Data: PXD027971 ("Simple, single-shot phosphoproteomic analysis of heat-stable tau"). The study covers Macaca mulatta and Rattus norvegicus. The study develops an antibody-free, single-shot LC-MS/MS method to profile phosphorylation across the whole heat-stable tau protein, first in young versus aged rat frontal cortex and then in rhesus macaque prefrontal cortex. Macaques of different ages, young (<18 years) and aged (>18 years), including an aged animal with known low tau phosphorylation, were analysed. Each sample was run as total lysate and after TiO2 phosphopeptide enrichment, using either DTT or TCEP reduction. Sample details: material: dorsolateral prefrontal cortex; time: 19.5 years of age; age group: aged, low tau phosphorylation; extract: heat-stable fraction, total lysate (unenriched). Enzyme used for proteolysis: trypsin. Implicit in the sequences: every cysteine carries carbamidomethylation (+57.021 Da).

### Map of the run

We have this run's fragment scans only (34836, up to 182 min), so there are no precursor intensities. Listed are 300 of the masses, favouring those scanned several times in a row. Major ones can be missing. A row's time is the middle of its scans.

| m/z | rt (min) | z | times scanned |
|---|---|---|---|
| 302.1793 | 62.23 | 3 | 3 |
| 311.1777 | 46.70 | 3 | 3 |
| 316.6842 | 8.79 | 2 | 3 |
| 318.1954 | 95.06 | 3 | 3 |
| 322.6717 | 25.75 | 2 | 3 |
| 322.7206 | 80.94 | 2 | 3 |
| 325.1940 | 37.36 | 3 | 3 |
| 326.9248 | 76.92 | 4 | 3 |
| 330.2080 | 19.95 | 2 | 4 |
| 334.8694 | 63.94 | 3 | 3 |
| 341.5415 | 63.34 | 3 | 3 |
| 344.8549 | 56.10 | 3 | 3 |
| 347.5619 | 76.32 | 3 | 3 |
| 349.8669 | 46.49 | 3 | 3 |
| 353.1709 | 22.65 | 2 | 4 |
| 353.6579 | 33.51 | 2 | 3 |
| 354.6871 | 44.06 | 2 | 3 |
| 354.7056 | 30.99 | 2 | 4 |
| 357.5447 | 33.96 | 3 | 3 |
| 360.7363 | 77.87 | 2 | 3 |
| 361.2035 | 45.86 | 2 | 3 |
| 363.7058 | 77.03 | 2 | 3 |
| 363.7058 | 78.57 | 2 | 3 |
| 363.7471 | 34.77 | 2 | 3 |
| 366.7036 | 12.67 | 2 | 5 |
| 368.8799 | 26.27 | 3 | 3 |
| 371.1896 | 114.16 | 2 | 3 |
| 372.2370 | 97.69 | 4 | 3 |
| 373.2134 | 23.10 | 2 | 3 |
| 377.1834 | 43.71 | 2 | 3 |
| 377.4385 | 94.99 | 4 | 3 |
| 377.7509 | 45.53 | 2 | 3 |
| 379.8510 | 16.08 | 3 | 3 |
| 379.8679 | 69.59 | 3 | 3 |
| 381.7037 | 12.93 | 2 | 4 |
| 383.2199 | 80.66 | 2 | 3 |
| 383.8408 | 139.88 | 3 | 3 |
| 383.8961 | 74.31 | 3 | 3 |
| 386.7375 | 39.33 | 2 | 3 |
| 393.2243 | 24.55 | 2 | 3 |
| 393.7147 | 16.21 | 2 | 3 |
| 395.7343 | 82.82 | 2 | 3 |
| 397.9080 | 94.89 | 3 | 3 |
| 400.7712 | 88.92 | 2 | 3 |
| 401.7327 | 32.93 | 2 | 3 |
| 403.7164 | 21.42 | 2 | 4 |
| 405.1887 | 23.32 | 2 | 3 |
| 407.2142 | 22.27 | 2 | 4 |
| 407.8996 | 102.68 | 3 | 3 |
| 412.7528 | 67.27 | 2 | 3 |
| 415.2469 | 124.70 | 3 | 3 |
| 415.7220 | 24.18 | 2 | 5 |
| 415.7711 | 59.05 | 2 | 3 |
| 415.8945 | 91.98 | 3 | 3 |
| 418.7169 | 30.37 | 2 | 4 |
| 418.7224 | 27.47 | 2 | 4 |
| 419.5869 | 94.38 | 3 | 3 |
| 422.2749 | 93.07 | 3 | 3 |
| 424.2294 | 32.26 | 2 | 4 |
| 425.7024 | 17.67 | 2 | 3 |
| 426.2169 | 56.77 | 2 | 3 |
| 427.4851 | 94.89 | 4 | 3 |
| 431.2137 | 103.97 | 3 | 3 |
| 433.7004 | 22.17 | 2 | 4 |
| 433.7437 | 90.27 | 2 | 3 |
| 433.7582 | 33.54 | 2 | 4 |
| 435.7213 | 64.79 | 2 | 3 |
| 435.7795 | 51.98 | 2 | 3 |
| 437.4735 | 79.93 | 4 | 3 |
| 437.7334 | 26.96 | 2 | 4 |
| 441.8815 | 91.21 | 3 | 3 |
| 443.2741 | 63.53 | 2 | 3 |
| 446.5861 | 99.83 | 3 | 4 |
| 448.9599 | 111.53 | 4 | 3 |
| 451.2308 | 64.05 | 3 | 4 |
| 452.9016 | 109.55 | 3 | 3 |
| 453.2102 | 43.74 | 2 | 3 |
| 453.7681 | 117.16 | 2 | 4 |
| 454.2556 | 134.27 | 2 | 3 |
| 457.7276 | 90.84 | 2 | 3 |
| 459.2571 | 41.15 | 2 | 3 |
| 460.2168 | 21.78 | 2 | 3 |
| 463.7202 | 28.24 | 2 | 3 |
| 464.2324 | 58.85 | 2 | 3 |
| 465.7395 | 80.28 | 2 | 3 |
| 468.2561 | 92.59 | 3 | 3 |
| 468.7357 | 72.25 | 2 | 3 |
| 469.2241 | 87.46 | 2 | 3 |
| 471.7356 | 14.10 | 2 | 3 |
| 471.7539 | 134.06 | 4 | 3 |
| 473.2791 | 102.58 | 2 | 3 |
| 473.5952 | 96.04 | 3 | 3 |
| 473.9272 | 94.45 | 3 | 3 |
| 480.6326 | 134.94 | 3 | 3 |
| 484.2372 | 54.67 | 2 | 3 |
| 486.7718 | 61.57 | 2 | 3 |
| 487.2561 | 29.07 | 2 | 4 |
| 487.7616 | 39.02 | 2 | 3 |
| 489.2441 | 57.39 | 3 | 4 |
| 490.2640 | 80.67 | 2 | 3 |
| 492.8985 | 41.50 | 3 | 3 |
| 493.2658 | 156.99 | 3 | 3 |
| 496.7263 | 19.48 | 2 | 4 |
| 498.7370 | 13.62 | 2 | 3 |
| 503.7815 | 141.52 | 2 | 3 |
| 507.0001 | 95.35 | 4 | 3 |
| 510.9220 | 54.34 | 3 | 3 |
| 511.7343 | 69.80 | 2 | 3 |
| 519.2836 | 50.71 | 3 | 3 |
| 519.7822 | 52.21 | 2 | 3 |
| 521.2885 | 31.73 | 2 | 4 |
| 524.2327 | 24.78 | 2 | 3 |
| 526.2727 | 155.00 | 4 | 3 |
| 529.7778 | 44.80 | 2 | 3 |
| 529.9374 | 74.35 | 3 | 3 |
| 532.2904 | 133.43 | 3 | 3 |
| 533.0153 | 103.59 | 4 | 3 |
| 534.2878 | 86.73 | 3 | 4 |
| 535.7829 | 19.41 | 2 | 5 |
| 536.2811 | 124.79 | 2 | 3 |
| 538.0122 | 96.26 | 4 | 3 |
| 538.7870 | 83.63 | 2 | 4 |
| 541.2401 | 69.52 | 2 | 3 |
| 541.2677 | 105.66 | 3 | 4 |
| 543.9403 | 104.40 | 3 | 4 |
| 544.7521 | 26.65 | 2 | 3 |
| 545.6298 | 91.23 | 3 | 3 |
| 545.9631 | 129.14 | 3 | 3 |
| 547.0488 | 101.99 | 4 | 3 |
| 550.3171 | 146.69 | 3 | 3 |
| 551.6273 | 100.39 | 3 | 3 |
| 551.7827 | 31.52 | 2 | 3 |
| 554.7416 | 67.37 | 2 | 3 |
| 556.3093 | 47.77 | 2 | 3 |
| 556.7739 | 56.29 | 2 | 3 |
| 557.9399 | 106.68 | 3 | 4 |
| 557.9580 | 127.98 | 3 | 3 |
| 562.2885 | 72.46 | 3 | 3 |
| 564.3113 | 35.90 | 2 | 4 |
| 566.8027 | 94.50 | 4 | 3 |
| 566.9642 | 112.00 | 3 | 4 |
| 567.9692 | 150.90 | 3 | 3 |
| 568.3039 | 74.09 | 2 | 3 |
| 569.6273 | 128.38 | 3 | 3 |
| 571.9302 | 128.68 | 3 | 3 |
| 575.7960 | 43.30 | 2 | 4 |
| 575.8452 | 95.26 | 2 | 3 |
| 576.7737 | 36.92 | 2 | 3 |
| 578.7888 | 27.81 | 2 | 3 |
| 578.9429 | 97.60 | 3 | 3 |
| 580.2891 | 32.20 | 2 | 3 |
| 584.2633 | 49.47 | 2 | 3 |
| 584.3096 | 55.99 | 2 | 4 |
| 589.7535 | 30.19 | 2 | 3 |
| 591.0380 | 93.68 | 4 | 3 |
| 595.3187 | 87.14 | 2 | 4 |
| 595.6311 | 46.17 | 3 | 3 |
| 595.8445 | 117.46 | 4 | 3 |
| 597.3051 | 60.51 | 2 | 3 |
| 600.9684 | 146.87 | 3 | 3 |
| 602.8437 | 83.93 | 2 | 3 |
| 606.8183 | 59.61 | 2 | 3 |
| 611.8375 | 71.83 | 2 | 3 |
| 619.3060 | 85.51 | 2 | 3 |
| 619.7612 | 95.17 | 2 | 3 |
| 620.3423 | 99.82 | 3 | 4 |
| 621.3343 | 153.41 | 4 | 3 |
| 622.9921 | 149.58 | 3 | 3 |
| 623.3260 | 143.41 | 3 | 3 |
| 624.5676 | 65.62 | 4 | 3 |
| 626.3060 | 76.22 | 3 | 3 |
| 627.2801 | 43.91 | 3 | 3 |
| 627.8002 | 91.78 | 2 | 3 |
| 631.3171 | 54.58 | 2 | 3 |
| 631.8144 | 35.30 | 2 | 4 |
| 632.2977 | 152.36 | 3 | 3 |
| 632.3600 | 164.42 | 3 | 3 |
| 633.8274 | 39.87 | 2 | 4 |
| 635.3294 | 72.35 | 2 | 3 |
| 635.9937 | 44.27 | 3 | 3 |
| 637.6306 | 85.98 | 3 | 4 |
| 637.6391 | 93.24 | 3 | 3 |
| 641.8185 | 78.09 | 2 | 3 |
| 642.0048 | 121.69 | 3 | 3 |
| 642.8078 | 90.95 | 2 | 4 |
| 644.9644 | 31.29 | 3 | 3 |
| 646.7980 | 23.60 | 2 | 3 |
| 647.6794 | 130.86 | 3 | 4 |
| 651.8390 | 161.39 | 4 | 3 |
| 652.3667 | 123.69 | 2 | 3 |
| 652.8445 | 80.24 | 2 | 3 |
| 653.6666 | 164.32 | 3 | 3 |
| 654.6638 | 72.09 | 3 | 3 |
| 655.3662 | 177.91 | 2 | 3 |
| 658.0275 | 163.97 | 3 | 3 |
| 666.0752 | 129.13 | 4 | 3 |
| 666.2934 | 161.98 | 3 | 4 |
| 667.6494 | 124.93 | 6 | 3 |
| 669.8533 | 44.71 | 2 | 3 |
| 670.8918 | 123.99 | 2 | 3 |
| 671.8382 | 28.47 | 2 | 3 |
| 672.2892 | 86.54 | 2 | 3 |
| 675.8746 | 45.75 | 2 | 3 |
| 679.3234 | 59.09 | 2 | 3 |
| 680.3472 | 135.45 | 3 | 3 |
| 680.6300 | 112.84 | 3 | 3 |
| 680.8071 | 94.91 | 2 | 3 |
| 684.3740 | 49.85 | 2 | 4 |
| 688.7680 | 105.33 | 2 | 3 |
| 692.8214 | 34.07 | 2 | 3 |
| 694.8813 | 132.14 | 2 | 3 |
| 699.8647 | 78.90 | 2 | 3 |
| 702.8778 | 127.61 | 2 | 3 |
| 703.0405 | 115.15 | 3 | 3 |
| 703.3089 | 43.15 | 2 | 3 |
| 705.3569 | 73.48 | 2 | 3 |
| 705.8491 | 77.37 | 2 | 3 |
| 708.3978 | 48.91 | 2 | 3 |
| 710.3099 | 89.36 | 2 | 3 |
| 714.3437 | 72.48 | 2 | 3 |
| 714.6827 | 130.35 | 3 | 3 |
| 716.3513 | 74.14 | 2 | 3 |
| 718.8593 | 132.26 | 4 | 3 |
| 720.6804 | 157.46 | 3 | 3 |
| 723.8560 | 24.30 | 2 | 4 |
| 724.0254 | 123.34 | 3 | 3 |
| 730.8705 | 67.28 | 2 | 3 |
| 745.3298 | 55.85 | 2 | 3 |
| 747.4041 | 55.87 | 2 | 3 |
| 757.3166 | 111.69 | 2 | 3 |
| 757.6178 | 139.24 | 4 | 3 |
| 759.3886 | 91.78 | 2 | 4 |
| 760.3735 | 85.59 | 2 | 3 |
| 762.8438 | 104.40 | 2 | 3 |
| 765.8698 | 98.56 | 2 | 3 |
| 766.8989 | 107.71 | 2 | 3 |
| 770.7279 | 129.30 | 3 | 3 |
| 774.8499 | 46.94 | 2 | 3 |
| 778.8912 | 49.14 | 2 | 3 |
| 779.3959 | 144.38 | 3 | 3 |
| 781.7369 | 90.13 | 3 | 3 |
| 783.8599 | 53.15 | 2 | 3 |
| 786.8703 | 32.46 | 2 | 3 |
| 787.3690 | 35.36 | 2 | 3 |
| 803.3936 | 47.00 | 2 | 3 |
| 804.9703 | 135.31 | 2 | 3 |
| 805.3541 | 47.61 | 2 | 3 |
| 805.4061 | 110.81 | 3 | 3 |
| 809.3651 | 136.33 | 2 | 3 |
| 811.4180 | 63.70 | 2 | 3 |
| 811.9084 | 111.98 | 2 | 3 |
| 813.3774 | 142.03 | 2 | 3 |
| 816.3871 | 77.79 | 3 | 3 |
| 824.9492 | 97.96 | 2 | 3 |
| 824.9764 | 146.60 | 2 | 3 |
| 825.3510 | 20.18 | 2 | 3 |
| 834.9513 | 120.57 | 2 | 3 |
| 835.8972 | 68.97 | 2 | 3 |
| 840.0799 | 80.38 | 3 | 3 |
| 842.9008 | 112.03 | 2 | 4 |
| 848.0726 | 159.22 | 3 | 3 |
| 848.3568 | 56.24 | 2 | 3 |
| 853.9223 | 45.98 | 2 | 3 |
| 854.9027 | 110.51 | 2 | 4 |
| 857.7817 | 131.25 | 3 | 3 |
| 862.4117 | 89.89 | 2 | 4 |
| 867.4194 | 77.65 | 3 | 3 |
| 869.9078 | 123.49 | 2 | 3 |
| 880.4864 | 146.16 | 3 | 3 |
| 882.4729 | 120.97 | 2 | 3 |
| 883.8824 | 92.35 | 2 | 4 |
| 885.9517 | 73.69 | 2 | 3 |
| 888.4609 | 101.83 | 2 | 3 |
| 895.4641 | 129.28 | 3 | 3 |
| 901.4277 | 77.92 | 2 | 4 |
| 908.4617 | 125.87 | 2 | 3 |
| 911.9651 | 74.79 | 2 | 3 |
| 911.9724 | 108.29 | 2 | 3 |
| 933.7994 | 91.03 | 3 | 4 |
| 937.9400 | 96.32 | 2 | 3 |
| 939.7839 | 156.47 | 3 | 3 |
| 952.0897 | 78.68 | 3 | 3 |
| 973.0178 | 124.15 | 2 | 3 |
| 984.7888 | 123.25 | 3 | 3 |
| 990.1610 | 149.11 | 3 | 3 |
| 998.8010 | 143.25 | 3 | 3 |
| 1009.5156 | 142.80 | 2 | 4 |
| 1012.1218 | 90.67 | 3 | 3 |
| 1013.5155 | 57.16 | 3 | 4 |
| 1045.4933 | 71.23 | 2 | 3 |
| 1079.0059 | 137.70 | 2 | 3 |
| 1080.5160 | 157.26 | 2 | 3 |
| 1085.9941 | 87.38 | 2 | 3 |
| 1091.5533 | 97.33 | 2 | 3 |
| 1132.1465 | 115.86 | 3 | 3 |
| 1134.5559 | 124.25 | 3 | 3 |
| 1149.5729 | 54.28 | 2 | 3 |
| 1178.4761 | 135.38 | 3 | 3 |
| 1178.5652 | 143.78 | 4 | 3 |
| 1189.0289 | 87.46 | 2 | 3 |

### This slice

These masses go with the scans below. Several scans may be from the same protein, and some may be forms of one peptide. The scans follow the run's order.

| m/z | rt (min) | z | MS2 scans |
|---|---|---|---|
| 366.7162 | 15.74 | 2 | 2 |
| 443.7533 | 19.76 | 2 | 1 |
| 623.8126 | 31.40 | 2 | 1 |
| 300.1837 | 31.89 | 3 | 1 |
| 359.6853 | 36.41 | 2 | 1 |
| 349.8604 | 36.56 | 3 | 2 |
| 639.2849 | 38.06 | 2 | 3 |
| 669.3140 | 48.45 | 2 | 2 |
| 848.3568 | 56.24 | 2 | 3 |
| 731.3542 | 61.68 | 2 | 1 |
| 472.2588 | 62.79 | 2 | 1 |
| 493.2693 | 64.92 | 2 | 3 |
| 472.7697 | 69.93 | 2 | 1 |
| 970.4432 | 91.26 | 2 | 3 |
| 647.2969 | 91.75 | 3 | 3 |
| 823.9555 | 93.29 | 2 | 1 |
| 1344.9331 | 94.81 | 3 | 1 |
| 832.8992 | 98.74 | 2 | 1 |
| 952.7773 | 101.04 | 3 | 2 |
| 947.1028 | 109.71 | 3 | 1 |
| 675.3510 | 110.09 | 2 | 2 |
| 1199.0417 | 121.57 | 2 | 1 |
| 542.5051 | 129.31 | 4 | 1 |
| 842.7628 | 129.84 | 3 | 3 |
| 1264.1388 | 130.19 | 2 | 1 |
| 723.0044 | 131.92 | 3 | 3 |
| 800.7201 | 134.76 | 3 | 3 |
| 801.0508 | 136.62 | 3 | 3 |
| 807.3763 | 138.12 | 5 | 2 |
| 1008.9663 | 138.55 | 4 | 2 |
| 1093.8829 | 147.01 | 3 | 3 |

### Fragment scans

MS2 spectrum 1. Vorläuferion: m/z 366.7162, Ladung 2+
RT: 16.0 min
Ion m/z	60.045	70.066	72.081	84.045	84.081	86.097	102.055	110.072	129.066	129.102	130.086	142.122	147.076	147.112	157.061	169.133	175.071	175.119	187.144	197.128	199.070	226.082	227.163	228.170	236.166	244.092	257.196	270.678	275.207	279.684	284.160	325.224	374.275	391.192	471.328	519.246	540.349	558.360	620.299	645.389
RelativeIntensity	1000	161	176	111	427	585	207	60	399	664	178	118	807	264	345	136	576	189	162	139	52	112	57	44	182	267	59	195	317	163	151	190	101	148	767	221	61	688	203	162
Peak annotations: 60.045 a1; 147.076 a2; 471.328 y4; 558.360 y5; 129.102 y1-H2O; 175.071 b2; 84.081 Imm-K-NH3; 157.061 b2-H2O; 275.207 y2; 244.092 b3-H2O; 147.112 y1; 270.678 y5-H2O++; 325.224 internal PVK; 236.166 y4++; 130.086 y1-NH3; 72.081 Imm-V; 279.684 y5++; 645.389 y6; 70.066 Imm-P; 284.160 internal SPV; 197.128 internal PV; 169.133 internal PV-CO; 374.275 y3; 540.349 y5-H2O; 257.196 y2-H2O; 228.170 internal VK
ID: SSSPVKK
How sure: near certain

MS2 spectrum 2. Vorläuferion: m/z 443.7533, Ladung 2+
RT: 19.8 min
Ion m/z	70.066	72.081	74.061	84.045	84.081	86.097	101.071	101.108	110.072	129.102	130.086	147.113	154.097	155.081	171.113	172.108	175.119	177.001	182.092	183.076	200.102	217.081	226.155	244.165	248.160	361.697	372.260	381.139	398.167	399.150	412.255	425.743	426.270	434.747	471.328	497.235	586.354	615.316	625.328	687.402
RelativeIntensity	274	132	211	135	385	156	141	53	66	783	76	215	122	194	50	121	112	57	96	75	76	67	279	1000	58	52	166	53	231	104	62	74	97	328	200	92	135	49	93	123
Peak annotations: 244.165 y2; 129.102 y1-H2O; 84.081 Imm-K-NH3; 434.747 parent-H2O++; 226.155 y2-H2O; 70.066 Imm-P; 398.167 b4-H2O; 147.113 y1; 74.061 Imm-T; 471.328 y4; 372.260 y3; 101.071 a1; 586.354 y5; 84.045 Imm-Q-NH3; 72.081 Imm-V; 687.402 y6; 172.108 a2; 399.150 b4-NH3; 182.092 b2-H2O; 625.328 b6-H2O; 497.235 b5-H2O; 200.102 b2; 130.086 y1-NH3; 183.076 b2-NH3; 217.081 internal TD; 101.108 Imm-K; 361.697 b7-H2O++
ID: QATDVKPK
How sure: near certain

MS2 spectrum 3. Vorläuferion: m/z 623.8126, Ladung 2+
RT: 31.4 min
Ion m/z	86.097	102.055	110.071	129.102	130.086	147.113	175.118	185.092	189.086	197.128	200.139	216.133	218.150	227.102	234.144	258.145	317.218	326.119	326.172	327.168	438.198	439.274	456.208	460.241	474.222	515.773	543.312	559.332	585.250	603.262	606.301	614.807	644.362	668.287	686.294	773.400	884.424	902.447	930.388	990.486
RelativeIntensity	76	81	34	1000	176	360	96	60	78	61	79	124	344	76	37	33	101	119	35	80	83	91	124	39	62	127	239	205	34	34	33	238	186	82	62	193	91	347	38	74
Peak annotations: 129.102 y1-H2O; 147.113 y1; 902.447 y8; 218.150 y2; 543.312 y5; 614.807 parent-H2O++; 773.400 y7; 644.362 y6; 130.086 y1-NH3; 515.773 y9++; 456.208 b4-H2O; 216.133 internal SK; 317.218 y3; 102.055 a1; 327.168 b3-H2O; 200.139 y2-H2O; 189.086 a2; 227.102 internal PE; 474.222 b4; 686.294 b6-H2O; 326.172 internal PEV; 603.262 b5; 585.250 b5-H2O; 258.145 internal KE
ID: ESKEETPEVAK
How sure: near certain

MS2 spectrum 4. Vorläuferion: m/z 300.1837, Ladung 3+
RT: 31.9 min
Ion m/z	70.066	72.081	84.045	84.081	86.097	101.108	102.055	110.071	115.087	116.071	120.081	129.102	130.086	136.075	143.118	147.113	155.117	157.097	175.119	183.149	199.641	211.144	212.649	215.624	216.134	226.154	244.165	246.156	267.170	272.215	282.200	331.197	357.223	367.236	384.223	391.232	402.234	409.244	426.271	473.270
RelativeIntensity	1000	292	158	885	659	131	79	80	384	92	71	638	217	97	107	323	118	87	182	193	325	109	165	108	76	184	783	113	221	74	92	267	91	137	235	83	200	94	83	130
Peak annotations: 70.066 Imm-P; 84.081 Imm-K-NH3; 244.165 y2; 86.097 Imm-L/I; 129.102 y1-H2O; 147.113 y1; 331.197 y3; 384.223 y4-H2O; 130.086 y1-NH3; 402.234 y4; 183.149 internal PL-CO; 226.154 y2-H2O; 101.108 Imm-K; 473.270 y5; 211.144 internal PL; 409.244 b4-NH3; 157.097 b3++; 426.271 b4; 216.134 b2
ID: SKPLAASPK
How sure: near certain

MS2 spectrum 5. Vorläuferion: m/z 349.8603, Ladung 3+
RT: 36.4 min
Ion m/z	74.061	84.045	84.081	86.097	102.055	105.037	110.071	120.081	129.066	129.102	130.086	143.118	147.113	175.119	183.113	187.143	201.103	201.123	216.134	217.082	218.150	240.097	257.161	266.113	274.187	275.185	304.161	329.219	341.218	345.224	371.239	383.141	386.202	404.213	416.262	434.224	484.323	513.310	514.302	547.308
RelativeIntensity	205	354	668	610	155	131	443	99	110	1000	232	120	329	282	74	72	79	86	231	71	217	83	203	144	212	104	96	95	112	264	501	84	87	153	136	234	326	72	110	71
Peak annotations: 129.102 y1-H2O; 84.081 Imm-K-NH3; 86.097 Imm-L/I; 84.045 Imm-E-H2O; 147.113 y1; 434.224 y4; 130.086 y1-NH3; 216.134 b2; 218.150 y2; 74.061 y1++; 102.055 Imm-E; 404.213 b4; 386.202 b4-H2O; 201.123 y2-NH3; 547.308 y5
ID: KSSTPLSEAK
How sure: near certain

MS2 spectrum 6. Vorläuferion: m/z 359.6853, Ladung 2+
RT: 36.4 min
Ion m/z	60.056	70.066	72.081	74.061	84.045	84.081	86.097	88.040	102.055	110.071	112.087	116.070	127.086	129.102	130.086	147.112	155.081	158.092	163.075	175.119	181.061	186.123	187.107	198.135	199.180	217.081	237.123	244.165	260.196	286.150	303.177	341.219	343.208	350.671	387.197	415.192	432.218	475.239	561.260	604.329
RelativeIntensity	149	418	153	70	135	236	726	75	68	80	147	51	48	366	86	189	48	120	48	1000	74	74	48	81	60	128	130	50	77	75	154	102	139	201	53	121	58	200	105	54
Peak annotations: no assignments
ID: no peptide assigned

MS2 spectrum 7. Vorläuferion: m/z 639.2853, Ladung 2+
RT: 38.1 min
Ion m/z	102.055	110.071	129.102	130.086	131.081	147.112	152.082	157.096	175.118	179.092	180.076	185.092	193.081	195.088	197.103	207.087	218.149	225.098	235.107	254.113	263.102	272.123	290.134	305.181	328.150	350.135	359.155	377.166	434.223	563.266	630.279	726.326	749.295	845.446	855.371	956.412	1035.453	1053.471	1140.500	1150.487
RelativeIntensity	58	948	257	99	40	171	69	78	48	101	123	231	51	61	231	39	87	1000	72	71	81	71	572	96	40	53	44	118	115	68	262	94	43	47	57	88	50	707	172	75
Peak annotations: 225.098 b2; 110.071 Imm-H; 1053.471 y9; 630.279 parent-H2O++; 129.102 y1-H2O; 185.092 internal SP; 197.103 a2; 1140.500 y10; 147.112 y1; 434.223 y4; 130.086 y1-NH3; 305.181 y3; 726.326 y6; 956.412 y8; 218.149 y2; 157.096 internal SP-CO; 563.266 y5; 102.055 Imm-E; 855.371 y7; 1035.453 y9-H2O; 749.295 internal PTEYEE; 328.150 internal PTE; 207.087 b2-H2O
ID: HSPTEYEESAK
How sure: near certain

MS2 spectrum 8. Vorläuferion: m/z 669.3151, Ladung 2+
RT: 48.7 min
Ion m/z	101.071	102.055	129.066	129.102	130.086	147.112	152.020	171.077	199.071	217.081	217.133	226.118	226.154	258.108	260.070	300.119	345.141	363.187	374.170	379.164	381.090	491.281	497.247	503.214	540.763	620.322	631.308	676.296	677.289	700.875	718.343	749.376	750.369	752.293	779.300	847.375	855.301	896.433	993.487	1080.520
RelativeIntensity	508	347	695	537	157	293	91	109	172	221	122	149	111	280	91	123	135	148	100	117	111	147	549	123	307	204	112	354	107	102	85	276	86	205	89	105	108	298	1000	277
Peak annotations: 993.487 y8; 129.066 b2; 497.247 y8++; 129.102 y1-H2O; 101.071 a2; 102.055 Imm-E; 540.763 y9++; 896.433 y7; 147.112 y1; 258.108 b3; 1080.520 y9; 217.081 internal ES; 620.322 y5; 199.071 internal ES-H2O; 130.086 y1-NH3; 363.187 y3; 491.281 y4; 345.141 b4; 503.214 internal PFEE; 631.308 internal PFEEK; 374.170 internal PFE; 718.343 internal PFEEKS
ID: GAESPFEEKSEK
How sure: near certain

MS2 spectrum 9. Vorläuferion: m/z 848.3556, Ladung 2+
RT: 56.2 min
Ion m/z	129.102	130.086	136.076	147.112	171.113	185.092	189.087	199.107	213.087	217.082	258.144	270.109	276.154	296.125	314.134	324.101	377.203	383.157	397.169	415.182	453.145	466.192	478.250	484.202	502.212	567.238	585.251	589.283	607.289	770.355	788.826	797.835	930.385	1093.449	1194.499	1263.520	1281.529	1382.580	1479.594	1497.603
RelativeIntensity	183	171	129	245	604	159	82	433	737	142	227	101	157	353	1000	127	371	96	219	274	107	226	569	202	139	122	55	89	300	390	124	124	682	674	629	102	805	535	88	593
Peak annotations: 314.134 b3; 1281.529 y10; 213.087 internal PD; 930.385 y7; 1093.449 y8; 1194.499 y9; 171.113 a2; 1497.603 y12; 478.250 y4; 1382.580 y11; 199.107 b2; 770.355 y6; 377.203 y3; 296.125 b3-H2O; 607.289 y5; 415.182 b4; 147.112 y1; 258.144 y2-H2O; 397.169 b4-H2O; 484.202 b5-H2O; 129.102 y1-H2O; 130.086 y1-NH3; 185.092 internal PD-CO; 276.154 y2; 217.082 internal DT; 502.212 b5; 136.076 Imm-Y; 324.101 internal YC; 788.826 y13-H2O++; 797.835 y13++; 453.145 internal CYE; 1263.520 y10-H2O; 589.283 y5-H2O; 1479.594 y12-H2O; 189.087 internal TS; 585.251 b6-H2O
ID: TPDTSTYCYETTEK
How sure: near certain

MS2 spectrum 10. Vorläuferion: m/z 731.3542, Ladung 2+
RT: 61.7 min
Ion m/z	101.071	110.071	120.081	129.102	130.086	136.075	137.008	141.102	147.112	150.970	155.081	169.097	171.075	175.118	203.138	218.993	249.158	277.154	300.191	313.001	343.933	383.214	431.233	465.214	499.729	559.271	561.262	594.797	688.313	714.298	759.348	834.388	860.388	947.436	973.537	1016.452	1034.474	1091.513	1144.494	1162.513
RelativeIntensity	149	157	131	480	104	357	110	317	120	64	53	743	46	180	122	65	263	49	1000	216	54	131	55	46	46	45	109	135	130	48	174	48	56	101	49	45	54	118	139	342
Peak annotations: 300.191 y3; 1162.513 b11; 759.348 b7; 101.071 Imm-Q; 1144.494 b11-H2O; 688.313 b6; 203.138 y2; 947.436 b9; 860.388 b8; 1034.474 b10; 465.214 b9-H2O++; 559.271 b5; 1016.452 b10-H2O
ID: KTDDVEATSSQPAL
How sure: near certain

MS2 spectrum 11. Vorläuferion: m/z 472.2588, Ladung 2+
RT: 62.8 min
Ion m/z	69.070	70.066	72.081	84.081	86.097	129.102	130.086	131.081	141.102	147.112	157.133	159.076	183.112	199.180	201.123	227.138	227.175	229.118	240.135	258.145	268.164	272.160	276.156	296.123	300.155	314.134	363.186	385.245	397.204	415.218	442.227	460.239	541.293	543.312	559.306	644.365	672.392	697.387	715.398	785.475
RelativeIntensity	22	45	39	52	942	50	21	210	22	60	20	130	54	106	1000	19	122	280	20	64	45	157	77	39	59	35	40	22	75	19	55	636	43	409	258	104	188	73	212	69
Peak annotations: 201.123 a2; 86.097 Imm-L/I; 543.312 y5; 229.118 b2; 715.398 y7; 272.160 y5++; 644.365 y6; 276.156 y2; 397.204 internal PGLE; 697.387 y7-H2O; 258.145 y2-H2O; 147.112 y1; 300.155 b3; 84.081 Imm-K-NH3; 129.102 y1-H2O; 268.164 internal PGL; 70.066 Imm-P; 130.086 y1-NH3
ID: DLATPGLEK
How sure: near certain
Further peaks fit a co-eluting peptide: SAILVPSEK (2+, m/z 472.28): 159.076 b2; 363.186 y3; 385.245 b4; 460.239 y4; 559.306 y5; 672.392 y6; 785.475 y7

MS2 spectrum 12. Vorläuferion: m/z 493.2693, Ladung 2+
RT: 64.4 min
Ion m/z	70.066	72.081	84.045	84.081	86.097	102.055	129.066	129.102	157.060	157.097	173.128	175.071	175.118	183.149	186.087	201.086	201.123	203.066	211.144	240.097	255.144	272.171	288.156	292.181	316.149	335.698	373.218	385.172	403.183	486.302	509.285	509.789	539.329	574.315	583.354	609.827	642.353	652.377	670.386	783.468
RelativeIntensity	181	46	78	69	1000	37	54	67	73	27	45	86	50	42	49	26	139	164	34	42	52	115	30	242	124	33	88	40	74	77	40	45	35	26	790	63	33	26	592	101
Peak annotations: 86.097 Imm-L/I; 583.354 y5; 670.386 y6; 292.181 y5++; 70.066 Imm-P; 203.066 b2; 201.123 internal IS; 316.149 b3; 272.171 y2; 783.468 y7; 373.218 y3; 175.071 a2; 486.302 y4; 403.183 b4; 255.144 y2-NH3; 175.118 y1; 173.128 internal IS-CO; 183.149 internal PL-CO; 385.172 b4-H2O; 211.144 internal PL; 335.698 y6++; 288.156 a3; 652.377 y6-H2O
ID: SDISPLTPR
How sure: near certain

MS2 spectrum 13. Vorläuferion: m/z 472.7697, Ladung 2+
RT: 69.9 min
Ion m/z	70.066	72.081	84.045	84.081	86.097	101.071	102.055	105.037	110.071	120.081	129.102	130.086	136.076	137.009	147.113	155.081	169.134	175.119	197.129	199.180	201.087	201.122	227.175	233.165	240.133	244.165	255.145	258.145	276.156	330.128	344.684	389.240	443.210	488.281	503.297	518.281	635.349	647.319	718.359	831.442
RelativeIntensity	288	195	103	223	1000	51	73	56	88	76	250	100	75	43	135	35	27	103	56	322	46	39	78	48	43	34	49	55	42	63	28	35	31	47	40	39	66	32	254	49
Peak annotations: 86.097 Imm-L/I; 199.180 a2; 718.359 y6; 129.102 y1-H2O; 84.081 Imm-K-NH3; 147.113 y1; 84.045 Imm-E-H2O; 130.086 y1-NH3; 227.175 b2; 102.055 Imm-E; 330.128 internal AEE; 258.145 y2-H2O; 831.442 y7; 201.087 internal AE; 276.156 y2; 518.281 y4; 389.240 y3; 647.319 y5; 443.210 internal LAEE
ID: LLAEEIEK
How sure: near certain

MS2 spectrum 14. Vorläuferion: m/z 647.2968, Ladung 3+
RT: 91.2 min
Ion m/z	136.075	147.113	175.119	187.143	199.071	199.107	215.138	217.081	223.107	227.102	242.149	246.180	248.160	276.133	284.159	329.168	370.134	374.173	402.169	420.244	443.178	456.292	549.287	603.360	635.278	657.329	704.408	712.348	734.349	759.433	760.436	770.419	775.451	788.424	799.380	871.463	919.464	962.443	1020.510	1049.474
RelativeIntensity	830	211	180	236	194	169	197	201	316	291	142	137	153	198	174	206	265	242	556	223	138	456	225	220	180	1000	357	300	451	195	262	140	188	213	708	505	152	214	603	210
Peak annotations: 136.075 Imm-Y; 799.380 y7; 712.348 y6; 187.143 a2; 549.287 y5; 420.244 y4; 962.443 y8; 147.113 y1; 1049.474 y9; 215.138 b2; 284.159 b3-H2O; 248.160 y2; 443.178 internal PESE
ID: ITSFPESESYSYETATK
How sure: near certain

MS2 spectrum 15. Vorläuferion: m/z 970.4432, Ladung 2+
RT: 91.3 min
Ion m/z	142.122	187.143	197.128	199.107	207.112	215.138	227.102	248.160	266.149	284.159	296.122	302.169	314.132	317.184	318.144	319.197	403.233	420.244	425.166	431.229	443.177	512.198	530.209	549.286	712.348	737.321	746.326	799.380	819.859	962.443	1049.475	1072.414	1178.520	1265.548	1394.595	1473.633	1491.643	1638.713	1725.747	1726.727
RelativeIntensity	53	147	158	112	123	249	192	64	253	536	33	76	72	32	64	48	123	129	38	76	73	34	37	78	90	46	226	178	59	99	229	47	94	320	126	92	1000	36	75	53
The same neutral mass as scan 14, at another charge and at about the same time. The peaks in common include scan 14's b2, y2, y4, y5, y6, y7, y8 and y9.
Peak annotations: 1491.643 y13; 284.159 b3-H2O; 1265.548 y11; 215.138 b2; 1049.475 y9; 746.326 y13++; 227.102 internal PE; 799.380 y7; 197.128 b2-H2O; 187.143 a2; 420.244 y4; 1394.595 y12; 199.107 internal PE-CO; 962.443 y8; 1178.520 y10; 1473.633 y13-H2O; 712.348 y6; 549.286 y5; 302.169 b3; 431.229 b4-H2O; 1725.747 y15; 443.177 internal PESE; 314.132 internal PES; 248.160 y2; 819.859 y14++; 319.197 y3; 737.321 y13-H2O++; 530.209 internal PESES; 1638.713 y14; 296.122 internal PES-H2O
ID: ITSFPESESYSYETATK
How sure: near certain

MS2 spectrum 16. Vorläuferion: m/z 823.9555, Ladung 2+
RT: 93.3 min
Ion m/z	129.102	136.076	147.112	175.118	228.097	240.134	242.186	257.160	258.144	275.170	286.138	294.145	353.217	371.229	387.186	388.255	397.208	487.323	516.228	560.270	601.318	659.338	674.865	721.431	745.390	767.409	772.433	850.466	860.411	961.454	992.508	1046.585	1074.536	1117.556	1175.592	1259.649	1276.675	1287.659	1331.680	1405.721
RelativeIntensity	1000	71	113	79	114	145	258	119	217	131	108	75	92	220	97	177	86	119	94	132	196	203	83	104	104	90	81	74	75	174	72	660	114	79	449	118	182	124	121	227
Peak annotations: 129.102 y1-H2O; 1046.585 y9; 242.186 b2; 1405.721 y12; 371.229 b3; 258.144 y2-NH3; 659.338 internal PVEAYV; 601.318 b5; 1276.675 y11; 388.255 y3; 560.270 internal PVEAY; 275.170 y2; 487.323 y4; 257.160 y2-H2O; 1259.649 b11; 147.112 y1; 353.217 b3-H2O; 767.409 y13++; 397.208 internal PVEA; 850.466 y7; 136.076 Imm-Y
ID: LKETEPVEAYVIQK
How sure: near certain

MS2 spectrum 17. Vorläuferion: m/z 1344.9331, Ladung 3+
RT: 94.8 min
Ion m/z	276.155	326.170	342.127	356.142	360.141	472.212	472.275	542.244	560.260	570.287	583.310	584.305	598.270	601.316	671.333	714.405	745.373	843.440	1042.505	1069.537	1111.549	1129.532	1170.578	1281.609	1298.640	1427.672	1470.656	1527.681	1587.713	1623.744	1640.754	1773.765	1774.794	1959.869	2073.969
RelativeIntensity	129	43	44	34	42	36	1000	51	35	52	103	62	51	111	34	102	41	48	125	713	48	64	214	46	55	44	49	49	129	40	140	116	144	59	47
Peak annotations: 472.275 y4; 1069.537 y9; 1170.578 y10; 1640.754 b16; 276.155 y2; 1587.713 y13; 1042.505 b10; 1773.765 y15; 601.316 y5; 583.310 y5-H2O; 714.405 y6; 1129.532 b11; 1959.869 y17; 1298.640 y11; 542.244 b5-H2O; 598.270 internal PEELE; 1470.656 b14; 1527.681 b15; 843.440 y7; 1281.609 y11-NH3; 1427.672 y12; 342.127 b3-H2O; 326.170 internal EPV; 360.141 b3; 745.373 b7; 1623.744 b16-NH3; 560.260 b5; 356.142 internal PEE; 671.333 b6-NH3
ID: ETEVTKGPAESPDEGITTTEGEGECEQTPEELEPVEK isolated at M+1
How sure: near certain

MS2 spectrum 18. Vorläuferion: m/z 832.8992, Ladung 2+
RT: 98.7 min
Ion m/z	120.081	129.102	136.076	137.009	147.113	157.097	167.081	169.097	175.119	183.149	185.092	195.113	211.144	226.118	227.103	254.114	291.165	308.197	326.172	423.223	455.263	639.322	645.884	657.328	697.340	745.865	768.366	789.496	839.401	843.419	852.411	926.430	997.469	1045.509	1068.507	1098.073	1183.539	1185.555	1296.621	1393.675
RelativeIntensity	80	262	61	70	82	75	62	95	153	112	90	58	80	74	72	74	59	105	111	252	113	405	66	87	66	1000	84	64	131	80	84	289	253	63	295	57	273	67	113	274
Peak annotations: 745.865 y14++; 639.322 y5; 1068.507 y10; 926.430 y8; 1393.675 y13; 1183.539 y11; 997.469 y9; 423.223 internal PPID; 175.119 y1; 839.401 y7; 1296.621 y12; 183.149 internal PI-CO; 326.172 internal PID; 308.197 internal PPI; 185.092 internal SP; 768.366 y6; 120.081 Imm-F; 211.144 internal PI; 157.097 internal SP-CO; 254.114 b3-H2O; 227.103 internal EP; 697.340 y13++; 167.081 internal SP-H2O; 136.076 Imm-Y; 195.113 internal PP
ID: SSPPIDAASAEPYGFR
How sure: near certain

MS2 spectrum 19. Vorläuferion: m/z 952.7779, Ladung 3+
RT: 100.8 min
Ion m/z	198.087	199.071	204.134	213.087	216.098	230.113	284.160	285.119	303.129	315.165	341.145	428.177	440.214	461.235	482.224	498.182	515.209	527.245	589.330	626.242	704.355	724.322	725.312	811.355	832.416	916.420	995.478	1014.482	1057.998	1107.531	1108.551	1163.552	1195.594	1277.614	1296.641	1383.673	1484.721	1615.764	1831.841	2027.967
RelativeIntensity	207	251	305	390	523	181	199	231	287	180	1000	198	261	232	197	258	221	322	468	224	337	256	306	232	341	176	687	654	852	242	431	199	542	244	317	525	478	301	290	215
Peak annotations: 341.145 internal PDQ; 1057.998 y19++; 995.478 y8; 1014.482 y18++; 1195.594 y10; 1383.673 y12; 216.098 b2; 1484.721 y13; 589.330 y5; 213.087 internal PD; 832.416 y7; 704.355 y6; 527.245 internal PDQVS; 1296.641 y11; 725.312 b7-NH3; 204.134 y2; 1615.764 y14; 1831.841 y16; 303.129 b3; 440.214 internal PDQV; 498.182 b5-NH3; 724.322 b7-H2O; 199.071 b2-NH3; 1107.531 y20++; 461.235 y4; 811.355 b8-H2O; 285.119 b3-H2O; 626.242 b6-NH3; 515.209 b5; 2027.967 y18; 198.087 b2-H2O; 284.160 internal VSP; 428.177 internal SPDQ; 315.165 y3-H2O; 916.420 y16++
ID: QSSPDQVSPVSEMTSTSLYQDKQEGK
How sure: near certain

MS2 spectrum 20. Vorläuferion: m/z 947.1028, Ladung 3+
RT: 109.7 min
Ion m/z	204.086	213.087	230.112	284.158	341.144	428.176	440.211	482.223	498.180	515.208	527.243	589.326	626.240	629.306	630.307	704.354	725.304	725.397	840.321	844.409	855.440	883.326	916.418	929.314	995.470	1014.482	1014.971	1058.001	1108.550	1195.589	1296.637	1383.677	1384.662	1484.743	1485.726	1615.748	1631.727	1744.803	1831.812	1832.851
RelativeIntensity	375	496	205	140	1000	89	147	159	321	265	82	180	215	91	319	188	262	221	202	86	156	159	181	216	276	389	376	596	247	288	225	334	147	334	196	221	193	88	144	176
Compared with scan 19, this peptide measures about 17.03 Da lighter. The peaks in common include scan 19's y11, y12, y13, y14, y16, y16++, y18++ and y19++. Shifted by that mass: that scan's b5 to 498.180.
Peak annotations: 341.144 internal PDQ; 1058.001 y19++; 213.087 internal PD; 1014.482 y18++; 1383.677 y12; 1484.743 y13; 498.180 b5; 1195.589 y10; 995.470 y8; 725.304 b7; 1108.550 y9; 1296.637 y11; 1615.748 y14; 626.240 b6; 704.354 y6; 916.418 y16++; 589.326 y5; 440.211 internal PDQV; 1831.812 y16; 284.158 internal VSP; 428.176 internal SPDQ; 1744.803 y15; 527.243 internal PDQVS
ID: [-17.0265]-QSSPDQVSPVSEMTSTSLYQDKQEGK
How sure: near certain

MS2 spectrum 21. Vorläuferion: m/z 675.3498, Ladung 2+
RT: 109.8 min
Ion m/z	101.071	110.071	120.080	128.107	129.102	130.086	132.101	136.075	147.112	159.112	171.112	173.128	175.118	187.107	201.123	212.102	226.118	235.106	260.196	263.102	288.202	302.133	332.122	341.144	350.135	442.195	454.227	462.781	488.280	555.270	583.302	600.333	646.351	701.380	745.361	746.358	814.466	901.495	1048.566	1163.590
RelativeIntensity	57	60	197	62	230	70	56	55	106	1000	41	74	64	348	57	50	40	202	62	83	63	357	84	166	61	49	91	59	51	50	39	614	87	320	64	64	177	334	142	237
Peak annotations: 159.112 a2; 600.333 y5; 302.133 b3; 187.107 b2; 901.495 y8; 701.380 y6; 1163.590 y10; 129.102 y1-H2O; 235.106 internal FS; 120.080 Imm-F; 814.466 y7; 341.144 internal PNE; 1048.566 y9; 147.112 y1; 454.227 internal PNEI; 332.122 internal N[+0.9840]FS-H2O; 263.102 internal N[+0.9840]F; 173.128 internal SL-CO; 130.086 y1-NH3; 260.196 y2; 350.135 internal N[+0.9840]FS; 201.123 internal SL; 212.102 internal PN; 442.195 internal TPNE; 583.302 y5-NH3
ID: SVN[+0.9840]FSLTPNEIK
How sure: near certain

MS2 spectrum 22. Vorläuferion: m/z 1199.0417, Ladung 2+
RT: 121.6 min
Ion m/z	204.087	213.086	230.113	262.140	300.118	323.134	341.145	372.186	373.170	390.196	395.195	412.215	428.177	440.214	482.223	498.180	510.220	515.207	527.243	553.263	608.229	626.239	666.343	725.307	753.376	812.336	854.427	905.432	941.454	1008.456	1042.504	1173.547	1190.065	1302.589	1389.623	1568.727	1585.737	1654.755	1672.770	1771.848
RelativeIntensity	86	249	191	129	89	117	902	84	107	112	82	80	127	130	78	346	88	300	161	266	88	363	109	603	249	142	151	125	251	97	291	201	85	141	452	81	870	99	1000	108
Against scan 20, the neutral mass is about 442.22 Da lighter. The peaks in common include scan 20's b5, b6 and b7. Shifted by that mass: scan 20's y6 to 262.140 (y2 here), y8 to 553.263 (y4 here), y9 to 666.343 (y5 here), y10 to 753.376 (y6 here), y11 to 854.427 (y7 here).
Peak annotations: 1672.770 y15; 341.145 internal PDQ; 1585.737 y14; 725.307 b7; 1389.623 y12; 626.239 b6; 498.180 b5; 1042.504 y9; 553.263 y4; 941.454 y8; 753.376 y6; 213.086 internal PD; 1173.547 y10; 527.243 internal PDQVS; 854.427 y7; 812.336 b8; 1302.589 y11; 440.214 internal PDQV; 262.140 y2; 428.177 internal SPDQ; 390.196 y3; 666.343 y5; 1771.848 y16; 373.170 y3-NH3; 1654.755 y15-H2O; 1008.456 b10; 300.118 internal SPD; 608.229 b6-H2O; 372.186 y3-H2O; 1568.727 y14-NH3; 412.215 internal QVSP
ID: [-17.0265]-QSSPDQVSPVSEMTSTSLYQDK
How sure: near certain

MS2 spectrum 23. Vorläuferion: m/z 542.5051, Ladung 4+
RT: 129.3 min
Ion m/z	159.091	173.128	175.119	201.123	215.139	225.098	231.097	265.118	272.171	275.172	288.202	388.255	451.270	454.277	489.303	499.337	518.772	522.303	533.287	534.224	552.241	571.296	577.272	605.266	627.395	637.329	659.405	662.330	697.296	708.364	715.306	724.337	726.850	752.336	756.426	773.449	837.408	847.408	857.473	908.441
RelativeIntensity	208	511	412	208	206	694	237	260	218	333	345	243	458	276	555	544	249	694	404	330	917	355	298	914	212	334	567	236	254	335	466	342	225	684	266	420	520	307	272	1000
Peak annotations: 908.441 y8; 552.241 b5; 225.098 b2; 522.303 y4; 837.408 y7; 715.306 b6; 451.270 y3; 175.119 y1; 288.202 y2; 708.364 y6; 637.329 y5; 534.224 b5-H2O; 697.296 b6-H2O; 518.772 y9++; 231.097 internal TE; 662.330 y12++; 726.850 y13++
ID: HSPTEYEESAKAEADAYIR
How sure: near certain

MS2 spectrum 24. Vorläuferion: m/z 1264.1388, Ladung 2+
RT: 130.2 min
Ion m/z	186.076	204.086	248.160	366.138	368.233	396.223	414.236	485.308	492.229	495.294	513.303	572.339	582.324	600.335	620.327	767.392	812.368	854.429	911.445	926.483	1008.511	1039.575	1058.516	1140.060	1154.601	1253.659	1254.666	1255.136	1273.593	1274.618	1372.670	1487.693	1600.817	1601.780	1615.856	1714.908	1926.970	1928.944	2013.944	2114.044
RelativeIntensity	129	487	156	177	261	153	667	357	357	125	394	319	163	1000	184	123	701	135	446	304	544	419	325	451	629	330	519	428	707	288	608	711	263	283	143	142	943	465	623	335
Peak annotations: 600.335 b6; 1926.970 y17; 1487.693 y13; 1273.593 y11; 414.236 b4; 1154.601 b11; 2013.944 y18; 1372.670 y12; 1254.666 b12 isotope; 1140.060 b21++; 911.445 y8; 1255.136 parent-NH3++; 1039.575 b10; 513.303 b5; 492.229 y4; 485.308 a5; 1253.659 b12; 1058.516 y9; 572.339 a6; 926.483 b9; 620.327 y5; 582.324 b6-H2O; 248.160 y2; 396.223 b4-H2O; 1615.856 b15; 854.429 y7; 495.294 b5-H2O; 767.392 y6
ID: KLGDVSPTQIDVSQFGSFKEDTK isolated at M+1
How sure: near certain

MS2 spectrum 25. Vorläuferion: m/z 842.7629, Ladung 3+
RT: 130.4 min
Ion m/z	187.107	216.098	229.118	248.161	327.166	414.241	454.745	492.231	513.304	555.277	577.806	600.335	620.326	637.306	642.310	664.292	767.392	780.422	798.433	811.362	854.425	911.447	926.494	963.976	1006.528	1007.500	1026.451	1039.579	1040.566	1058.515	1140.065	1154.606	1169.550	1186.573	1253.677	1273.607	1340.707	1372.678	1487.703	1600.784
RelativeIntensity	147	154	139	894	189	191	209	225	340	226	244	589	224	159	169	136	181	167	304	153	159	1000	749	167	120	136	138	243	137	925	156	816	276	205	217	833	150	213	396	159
Peak annotations: 911.447 y8; 1058.515 y9; 248.161 y2; 1273.607 y11; 1154.606 b11; 926.494 b9; 600.335 b6; 1487.703 y13; 513.304 b5; 798.433 b8; 1169.550 y10-NH3; 577.806 b11++; 1039.579 b10; 555.277 internal PTQID; 492.231 y4; 620.326 y5; 1253.677 b12; 1372.678 y12; 454.745 b9-H2O++; 1186.573 y10; 327.166 internal PTQ; 767.392 y6; 963.976 y17++; 780.422 b8-H2O; 637.306 y11++; 1600.784 y14; 854.425 y7; 1140.065 b21++; 216.098 internal SQ; 1340.707 b13; 187.107 internal VS; 229.118 internal ID; 1007.500 y18++
ID: KLGDVSPTQIDVSQFGSFKEDTK
How sure: near certain

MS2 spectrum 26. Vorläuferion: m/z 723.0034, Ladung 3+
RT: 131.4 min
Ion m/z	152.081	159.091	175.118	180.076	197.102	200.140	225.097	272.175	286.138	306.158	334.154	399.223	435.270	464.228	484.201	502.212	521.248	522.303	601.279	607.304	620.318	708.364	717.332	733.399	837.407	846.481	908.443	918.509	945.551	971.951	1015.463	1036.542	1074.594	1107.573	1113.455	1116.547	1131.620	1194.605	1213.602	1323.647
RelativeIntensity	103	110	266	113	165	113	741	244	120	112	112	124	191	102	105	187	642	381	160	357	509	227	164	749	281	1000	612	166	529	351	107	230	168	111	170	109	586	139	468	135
The same neutral mass as scan 23, in a different charge state, but 2 min later. Recurring here: scan 23's b2, y1, y4, y6, y7 and y8.
Peak annotations: 225.097 b2; 908.443 y8; 522.303 y4; 971.951 y17++; 837.407 y7; 175.118 y1; 1036.542 y9; 708.364 y6; 197.102 a2; 1194.605 y11; 1323.647 y12; 286.138 internal SPT; 1107.573 y10; 1015.463 y18++
ID: HSPTEYEESAKAEADAYIR
How sure: near certain
Further peaks fit a co-eluting peptide: SDIGEVILVGGMTR (2+, m/z 723.88): 464.228 y4; 502.212 b5; 521.248 y5; 601.279 b6; 620.318 y6; 733.399 y7; 846.481 y8; 945.551 y9; 1074.594 y10; 1131.620 y11

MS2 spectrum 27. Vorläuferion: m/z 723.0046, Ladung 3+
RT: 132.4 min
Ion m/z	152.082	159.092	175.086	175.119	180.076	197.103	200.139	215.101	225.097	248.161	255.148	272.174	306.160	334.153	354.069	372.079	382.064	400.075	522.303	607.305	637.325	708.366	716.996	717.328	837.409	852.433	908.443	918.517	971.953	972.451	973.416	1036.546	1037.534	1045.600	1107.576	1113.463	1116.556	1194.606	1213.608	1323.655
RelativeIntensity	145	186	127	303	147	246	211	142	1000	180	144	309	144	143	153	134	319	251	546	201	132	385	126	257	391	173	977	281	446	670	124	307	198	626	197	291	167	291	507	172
The same neutral mass as scan 23, at another charge, but 3 min later. Recurring here: that scan's b2, y1, y4, y5, y6, y7 and y8.
Peak annotations: 225.097 b2; 908.443 y8; 972.451 y17++ isotope; 522.303 y4; 971.953 y17++; 837.409 y7; 708.366 y6; 1036.546 y9; 175.119 y1; 1194.606 y11; 717.328 parent-NH3+++; 197.103 a2; 200.139 internal AK; 1107.576 y10; 1323.655 y12; 637.325 y5; 716.996 parent-H2O+++
ID: HSPTEYEESAKAEADAYIR
How sure: near certain

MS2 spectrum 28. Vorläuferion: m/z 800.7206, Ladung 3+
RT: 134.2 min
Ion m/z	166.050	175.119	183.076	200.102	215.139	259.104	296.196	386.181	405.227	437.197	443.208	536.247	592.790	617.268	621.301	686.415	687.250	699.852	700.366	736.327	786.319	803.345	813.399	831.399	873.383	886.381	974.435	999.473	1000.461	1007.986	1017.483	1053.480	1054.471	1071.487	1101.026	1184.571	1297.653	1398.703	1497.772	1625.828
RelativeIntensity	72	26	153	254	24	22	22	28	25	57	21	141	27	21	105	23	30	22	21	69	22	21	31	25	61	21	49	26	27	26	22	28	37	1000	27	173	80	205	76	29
Peak annotations: 1071.487 y9; 200.102 b2; 1398.703 y12; 1184.571 y10; 183.076 b2-NH3; 536.247 y9++; 621.301 y5; 1297.653 y11; 1497.772 y13; 736.327 y6; 873.383 y7; 437.197 y7++; 974.435 y8; 1625.828 y14; 1053.480 y9-H2O; 386.181 b3; 1101.026 y19++; 592.790 y10++; 1007.986 y18++; 175.119 y1; 999.473 y18-NH3++; 405.227 y3; 215.139 internal TL; 259.104 internal GSN; 699.852 y12++
ID: AQWGSNMQVTLIPTHDSEVMR
How sure: near certain

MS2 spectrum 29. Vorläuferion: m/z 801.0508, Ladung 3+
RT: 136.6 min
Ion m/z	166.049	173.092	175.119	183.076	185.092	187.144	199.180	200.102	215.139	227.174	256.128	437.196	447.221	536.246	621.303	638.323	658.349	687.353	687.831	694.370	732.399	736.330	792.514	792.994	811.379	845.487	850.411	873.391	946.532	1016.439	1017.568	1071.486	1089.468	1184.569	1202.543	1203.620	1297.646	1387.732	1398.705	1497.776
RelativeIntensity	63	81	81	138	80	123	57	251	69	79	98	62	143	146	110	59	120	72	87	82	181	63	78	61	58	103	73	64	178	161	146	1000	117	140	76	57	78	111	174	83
Peak annotations: 1071.486 y9; 200.102 b2; 1398.705 y12; 536.246 y9++; 1184.569 y10; 183.076 b2-NH3; 187.144 internal TL-CO; 621.303 y5; 1497.776 y13; 175.119 y1; 227.174 internal LI; 1297.646 y11; 215.139 internal TL; 873.391 y7; 736.330 y6; 437.196 y7++; 199.180 internal LI-CO
ID: AQWGSNMQVTLIPTHDSEVMR isolated at M+1
How sure: likely
Lower-ranked matches: AQWGSN[+0.9840]MQVTLIPTHDSEVMR (long shot)

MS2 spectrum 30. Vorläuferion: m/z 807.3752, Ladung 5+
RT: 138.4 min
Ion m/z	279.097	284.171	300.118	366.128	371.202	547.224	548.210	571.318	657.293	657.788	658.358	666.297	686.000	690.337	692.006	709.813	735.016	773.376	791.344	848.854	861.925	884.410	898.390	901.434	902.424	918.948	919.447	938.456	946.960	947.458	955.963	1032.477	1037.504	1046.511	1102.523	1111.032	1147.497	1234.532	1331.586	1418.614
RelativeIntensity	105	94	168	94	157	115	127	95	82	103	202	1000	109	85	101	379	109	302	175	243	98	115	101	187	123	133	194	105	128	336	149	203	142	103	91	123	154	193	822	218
Peak annotations: 666.297 y12++; 1331.586 y12; 709.813 y13++; 947.458 b19-NH3++; 773.376 y7; 848.854 y15++; 1418.614 y13; 1032.477 y9; 919.447 b18-NH3++ isotope; 1234.532 y11; 901.434 y8; 791.344 y14++; 300.118 internal SPD; 371.202 y3; 1147.497 y10; 955.963 b19++; 918.948 b18-NH3++; 946.960 b19-H2O++; 548.210 b5-NH3; 1111.032 b22-NH3++; 884.410 y8-NH3; 547.224 b5-H2O; 279.097 internal DY; 1046.511 b21-NH3++; 657.788 y12-NH3++; 898.390 y16++; 861.925 b17-NH3++; 571.318 y5; 366.128 internal DYS; 284.171 y2; 690.337 b14-NH3++; 657.293 y12-H2O++
ID: QSPDHPTVGAGVLHITENGPTEVDYSPSDMQDSSLSHK
How sure: very likely

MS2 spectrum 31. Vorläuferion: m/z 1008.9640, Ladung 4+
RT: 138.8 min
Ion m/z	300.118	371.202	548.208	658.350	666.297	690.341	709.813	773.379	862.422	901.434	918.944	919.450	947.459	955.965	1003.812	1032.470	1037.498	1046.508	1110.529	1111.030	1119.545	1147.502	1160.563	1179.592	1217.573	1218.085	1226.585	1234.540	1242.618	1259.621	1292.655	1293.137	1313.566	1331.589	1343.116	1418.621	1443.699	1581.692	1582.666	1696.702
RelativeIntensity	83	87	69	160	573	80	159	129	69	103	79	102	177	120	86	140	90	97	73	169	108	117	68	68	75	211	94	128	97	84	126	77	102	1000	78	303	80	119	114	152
Same neutral mass as scan 30, at another charge and at about the same time. Recurring here: that scan's y8, y9, y10, y11, y12, y12++, y13 and y13++.
Peak annotations: 1331.589 y12; 666.297 y12++; 1418.621 y13; 1218.085 b24-NH3++; 947.459 b19-NH3++; 1111.030 b22-NH3++; 658.350 y6; 709.813 y13++; 1696.702 y15; 1032.470 y9; 773.379 y7; 1234.540 y11; 955.965 b19++; 1581.692 y14; 1147.502 y10; 1119.545 b22++; 901.434 y8; 919.450 b18-NH3++ isotope; 1313.566 y12-H2O; 1242.618 b13-NH3; 1046.508 b21-NH3++; 1226.585 b24++; 371.202 y3; 1259.621 b13; 300.118 internal SPD; 690.341 b14-NH3++; 918.944 b18-NH3++; 1343.116 b26-NH3++; 1217.573 b24-H2O++; 1110.529 b22-H2O++; 548.208 b5-NH3; 1160.563 b23-NH3++
ID: QSPDHPTVGAGVLHITENGPTEVDYSPSDMQDSSLSHK
How sure: very likely

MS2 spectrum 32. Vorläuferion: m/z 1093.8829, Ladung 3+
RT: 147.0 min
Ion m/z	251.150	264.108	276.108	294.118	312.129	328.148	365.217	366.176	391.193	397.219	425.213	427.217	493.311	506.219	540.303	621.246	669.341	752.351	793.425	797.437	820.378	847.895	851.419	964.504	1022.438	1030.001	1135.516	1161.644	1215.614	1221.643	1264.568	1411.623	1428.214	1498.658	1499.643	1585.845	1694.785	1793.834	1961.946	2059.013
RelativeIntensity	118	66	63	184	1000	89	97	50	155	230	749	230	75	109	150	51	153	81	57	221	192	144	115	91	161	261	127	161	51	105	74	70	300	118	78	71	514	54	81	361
Peak annotations: 312.129 b3; 425.213 b4; 1694.785 y15; 2059.013 y19; 1428.214 y26++; 1030.001 y19++; 397.219 a4; 427.217 internal PTEV; 820.378 y7; 294.118 b3-H2O; 1022.438 y9; 391.193 y3; 669.341 internal PTEVIE; 540.303 internal PTEVI; 847.895 y15++; 1135.516 y10; 251.150 internal HL; 1498.658 y13; 851.419 b8; 506.219 y4; 1221.643 b11; 365.217 internal PPAV; 964.504 b9; 328.148 internal PTE; 752.351 b7; 1961.946 y18; 1264.568 y11; 1585.845 b15; 1411.623 y12; 793.425 b15++; 1793.834 y16; 621.246 y5
ID: SSHLPTEVIEKPPAVPVSFEISDAKDDSER
How sure: near certain

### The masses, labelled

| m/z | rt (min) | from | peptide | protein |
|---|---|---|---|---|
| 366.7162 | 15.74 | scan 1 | SSSPVKK | Microtubule-associated protein 1B (G7MU92) (or a close relative) |
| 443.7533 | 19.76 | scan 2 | QATDVKPK | Microtubule-associated protein 1B (G7MU92) |
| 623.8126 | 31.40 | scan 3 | ESKEETPEVAK | Microtubule-associated protein 1B (G7MU92) |
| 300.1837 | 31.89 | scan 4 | SKPLAASPK | Microtubule-associated protein 1B (G7MU92) |
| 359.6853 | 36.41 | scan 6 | unknown | - |
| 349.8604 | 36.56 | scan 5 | KSSTPLSEAK | Microtubule-associated protein 1B (G7MU92) |
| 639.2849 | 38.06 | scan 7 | HSPTEYEESAK | Microtubule-associated protein 1B (G7MU92) |
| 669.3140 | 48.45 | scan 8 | GAESPFEEKSEK | Microtubule-associated protein 1B (G7MU92) |
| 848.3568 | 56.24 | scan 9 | TPDTSTYCYETTEK | Microtubule-associated protein 1B (G7MU92) |
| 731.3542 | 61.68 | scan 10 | KTDDVEATSSQPAL | Microtubule-associated protein 1B (G7MU92) |
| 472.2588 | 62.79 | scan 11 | DLATPGLEK | Microtubule-associated protein 1B (G7MU92) |
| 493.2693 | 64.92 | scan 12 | SDISPLTPR | Microtubule-associated protein 1B (G7MU92) |
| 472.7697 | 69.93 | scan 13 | LLAEEIEK | Khdrbs2 |
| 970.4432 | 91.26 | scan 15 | ITSFPESESYSYETATK | Microtubule-associated protein 1B (G7MU92) |
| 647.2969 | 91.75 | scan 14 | ITSFPESESYSYETATK | Microtubule-associated protein 1B (G7MU92) |
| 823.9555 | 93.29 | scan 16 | LKETEPVEAYVIQK | Microtubule-associated protein 1B (G7MU92) |
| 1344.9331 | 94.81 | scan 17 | ETEVTKGPAESPDEGITTTEGEGECEQTPEELEPVEK isolated at M+1 | Microtubule-associated protein 1B (G7MU92) |
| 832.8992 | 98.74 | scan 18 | SSPPIDAASAEPYGFR | Microtubule-associated protein 1B (G7MU92) |
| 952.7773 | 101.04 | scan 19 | QSSPDQVSPVSEMTSTSLYQDKQEGK | Microtubule-associated protein 1B (G7MU92) |
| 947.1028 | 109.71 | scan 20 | [-17.0265]-QSSPDQVSPVSEMTSTSLYQDKQEGK | Microtubule-associated protein 1B (G7MU92) |
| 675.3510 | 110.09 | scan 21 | SVN[+0.9840]FSLTPNEIK | Microtubule-associated protein 1B (G7MU92) |
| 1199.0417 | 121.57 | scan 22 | [-17.0265]-QSSPDQVSPVSEMTSTSLYQDK | Microtubule-associated protein 1B (G7MU92) |
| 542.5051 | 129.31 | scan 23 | HSPTEYEESAKAEADAYIR | Microtubule-associated protein 1B (G7MU92) |
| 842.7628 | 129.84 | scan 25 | KLGDVSPTQIDVSQFGSFKEDTK | Microtubule-associated protein 1B (G7MU92) |
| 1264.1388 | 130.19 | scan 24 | KLGDVSPTQIDVSQFGSFKEDTK isolated at M+1 | Microtubule-associated protein 1B (G7MU92) |
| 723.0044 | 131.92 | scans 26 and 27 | HSPTEYEESAKAEADAYIR | Microtubule-associated protein 1B (G7MU92) |
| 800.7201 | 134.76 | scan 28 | AQWGSNMQVTLIPTHDSEVMR | Microtubule-associated protein 1B (G7MU92) |
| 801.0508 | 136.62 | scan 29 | AQWGSNMQVTLIPTHDSEVMR isolated at M+1 (modification uncertain) | Microtubule-associated protein 1B (G7MU92) |
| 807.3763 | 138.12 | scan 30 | QSPDHPTVGAGVLHITENGPTEVDYSPSDMQDSSLSHK | Microtubule-associated protein 1B (G7MU92) |
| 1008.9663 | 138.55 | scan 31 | QSPDHPTVGAGVLHITENGPTEVDYSPSDMQDSSLSHK | Microtubule-associated protein 1B (G7MU92) |
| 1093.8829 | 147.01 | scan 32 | SSHLPTEVIEKPPAVPVSFEISDAKDDSER | Microtubule-associated protein 1B (G7MU92) |

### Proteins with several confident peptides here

- Scans 1, 2, 3, 4, 5, 7, 8, 9, 10, 11, 12, 14, 15, 16, 17, 18, 19, 20, 21, 22, 23, 24, 25, 26, 27, 28, 29, 30, 31 and 32: 23 peptides of Microtubule-associated protein 1B (EGK_16567, G7MU92). These scans cover residues 560-570, 624-631, 741-750, 867-917, 969-987, 1276-1287, 1345-1374, 1424-1461, 1477-1490, 1496-1518, 1665-1702, 1782-1790, 1818-1833, 1850-1858, 2014-2030, 2034-2047, 2254-2260, 2265-2273 and 2410-2430 of its 2468 residues. 1 of the peptides could also come from a close relative.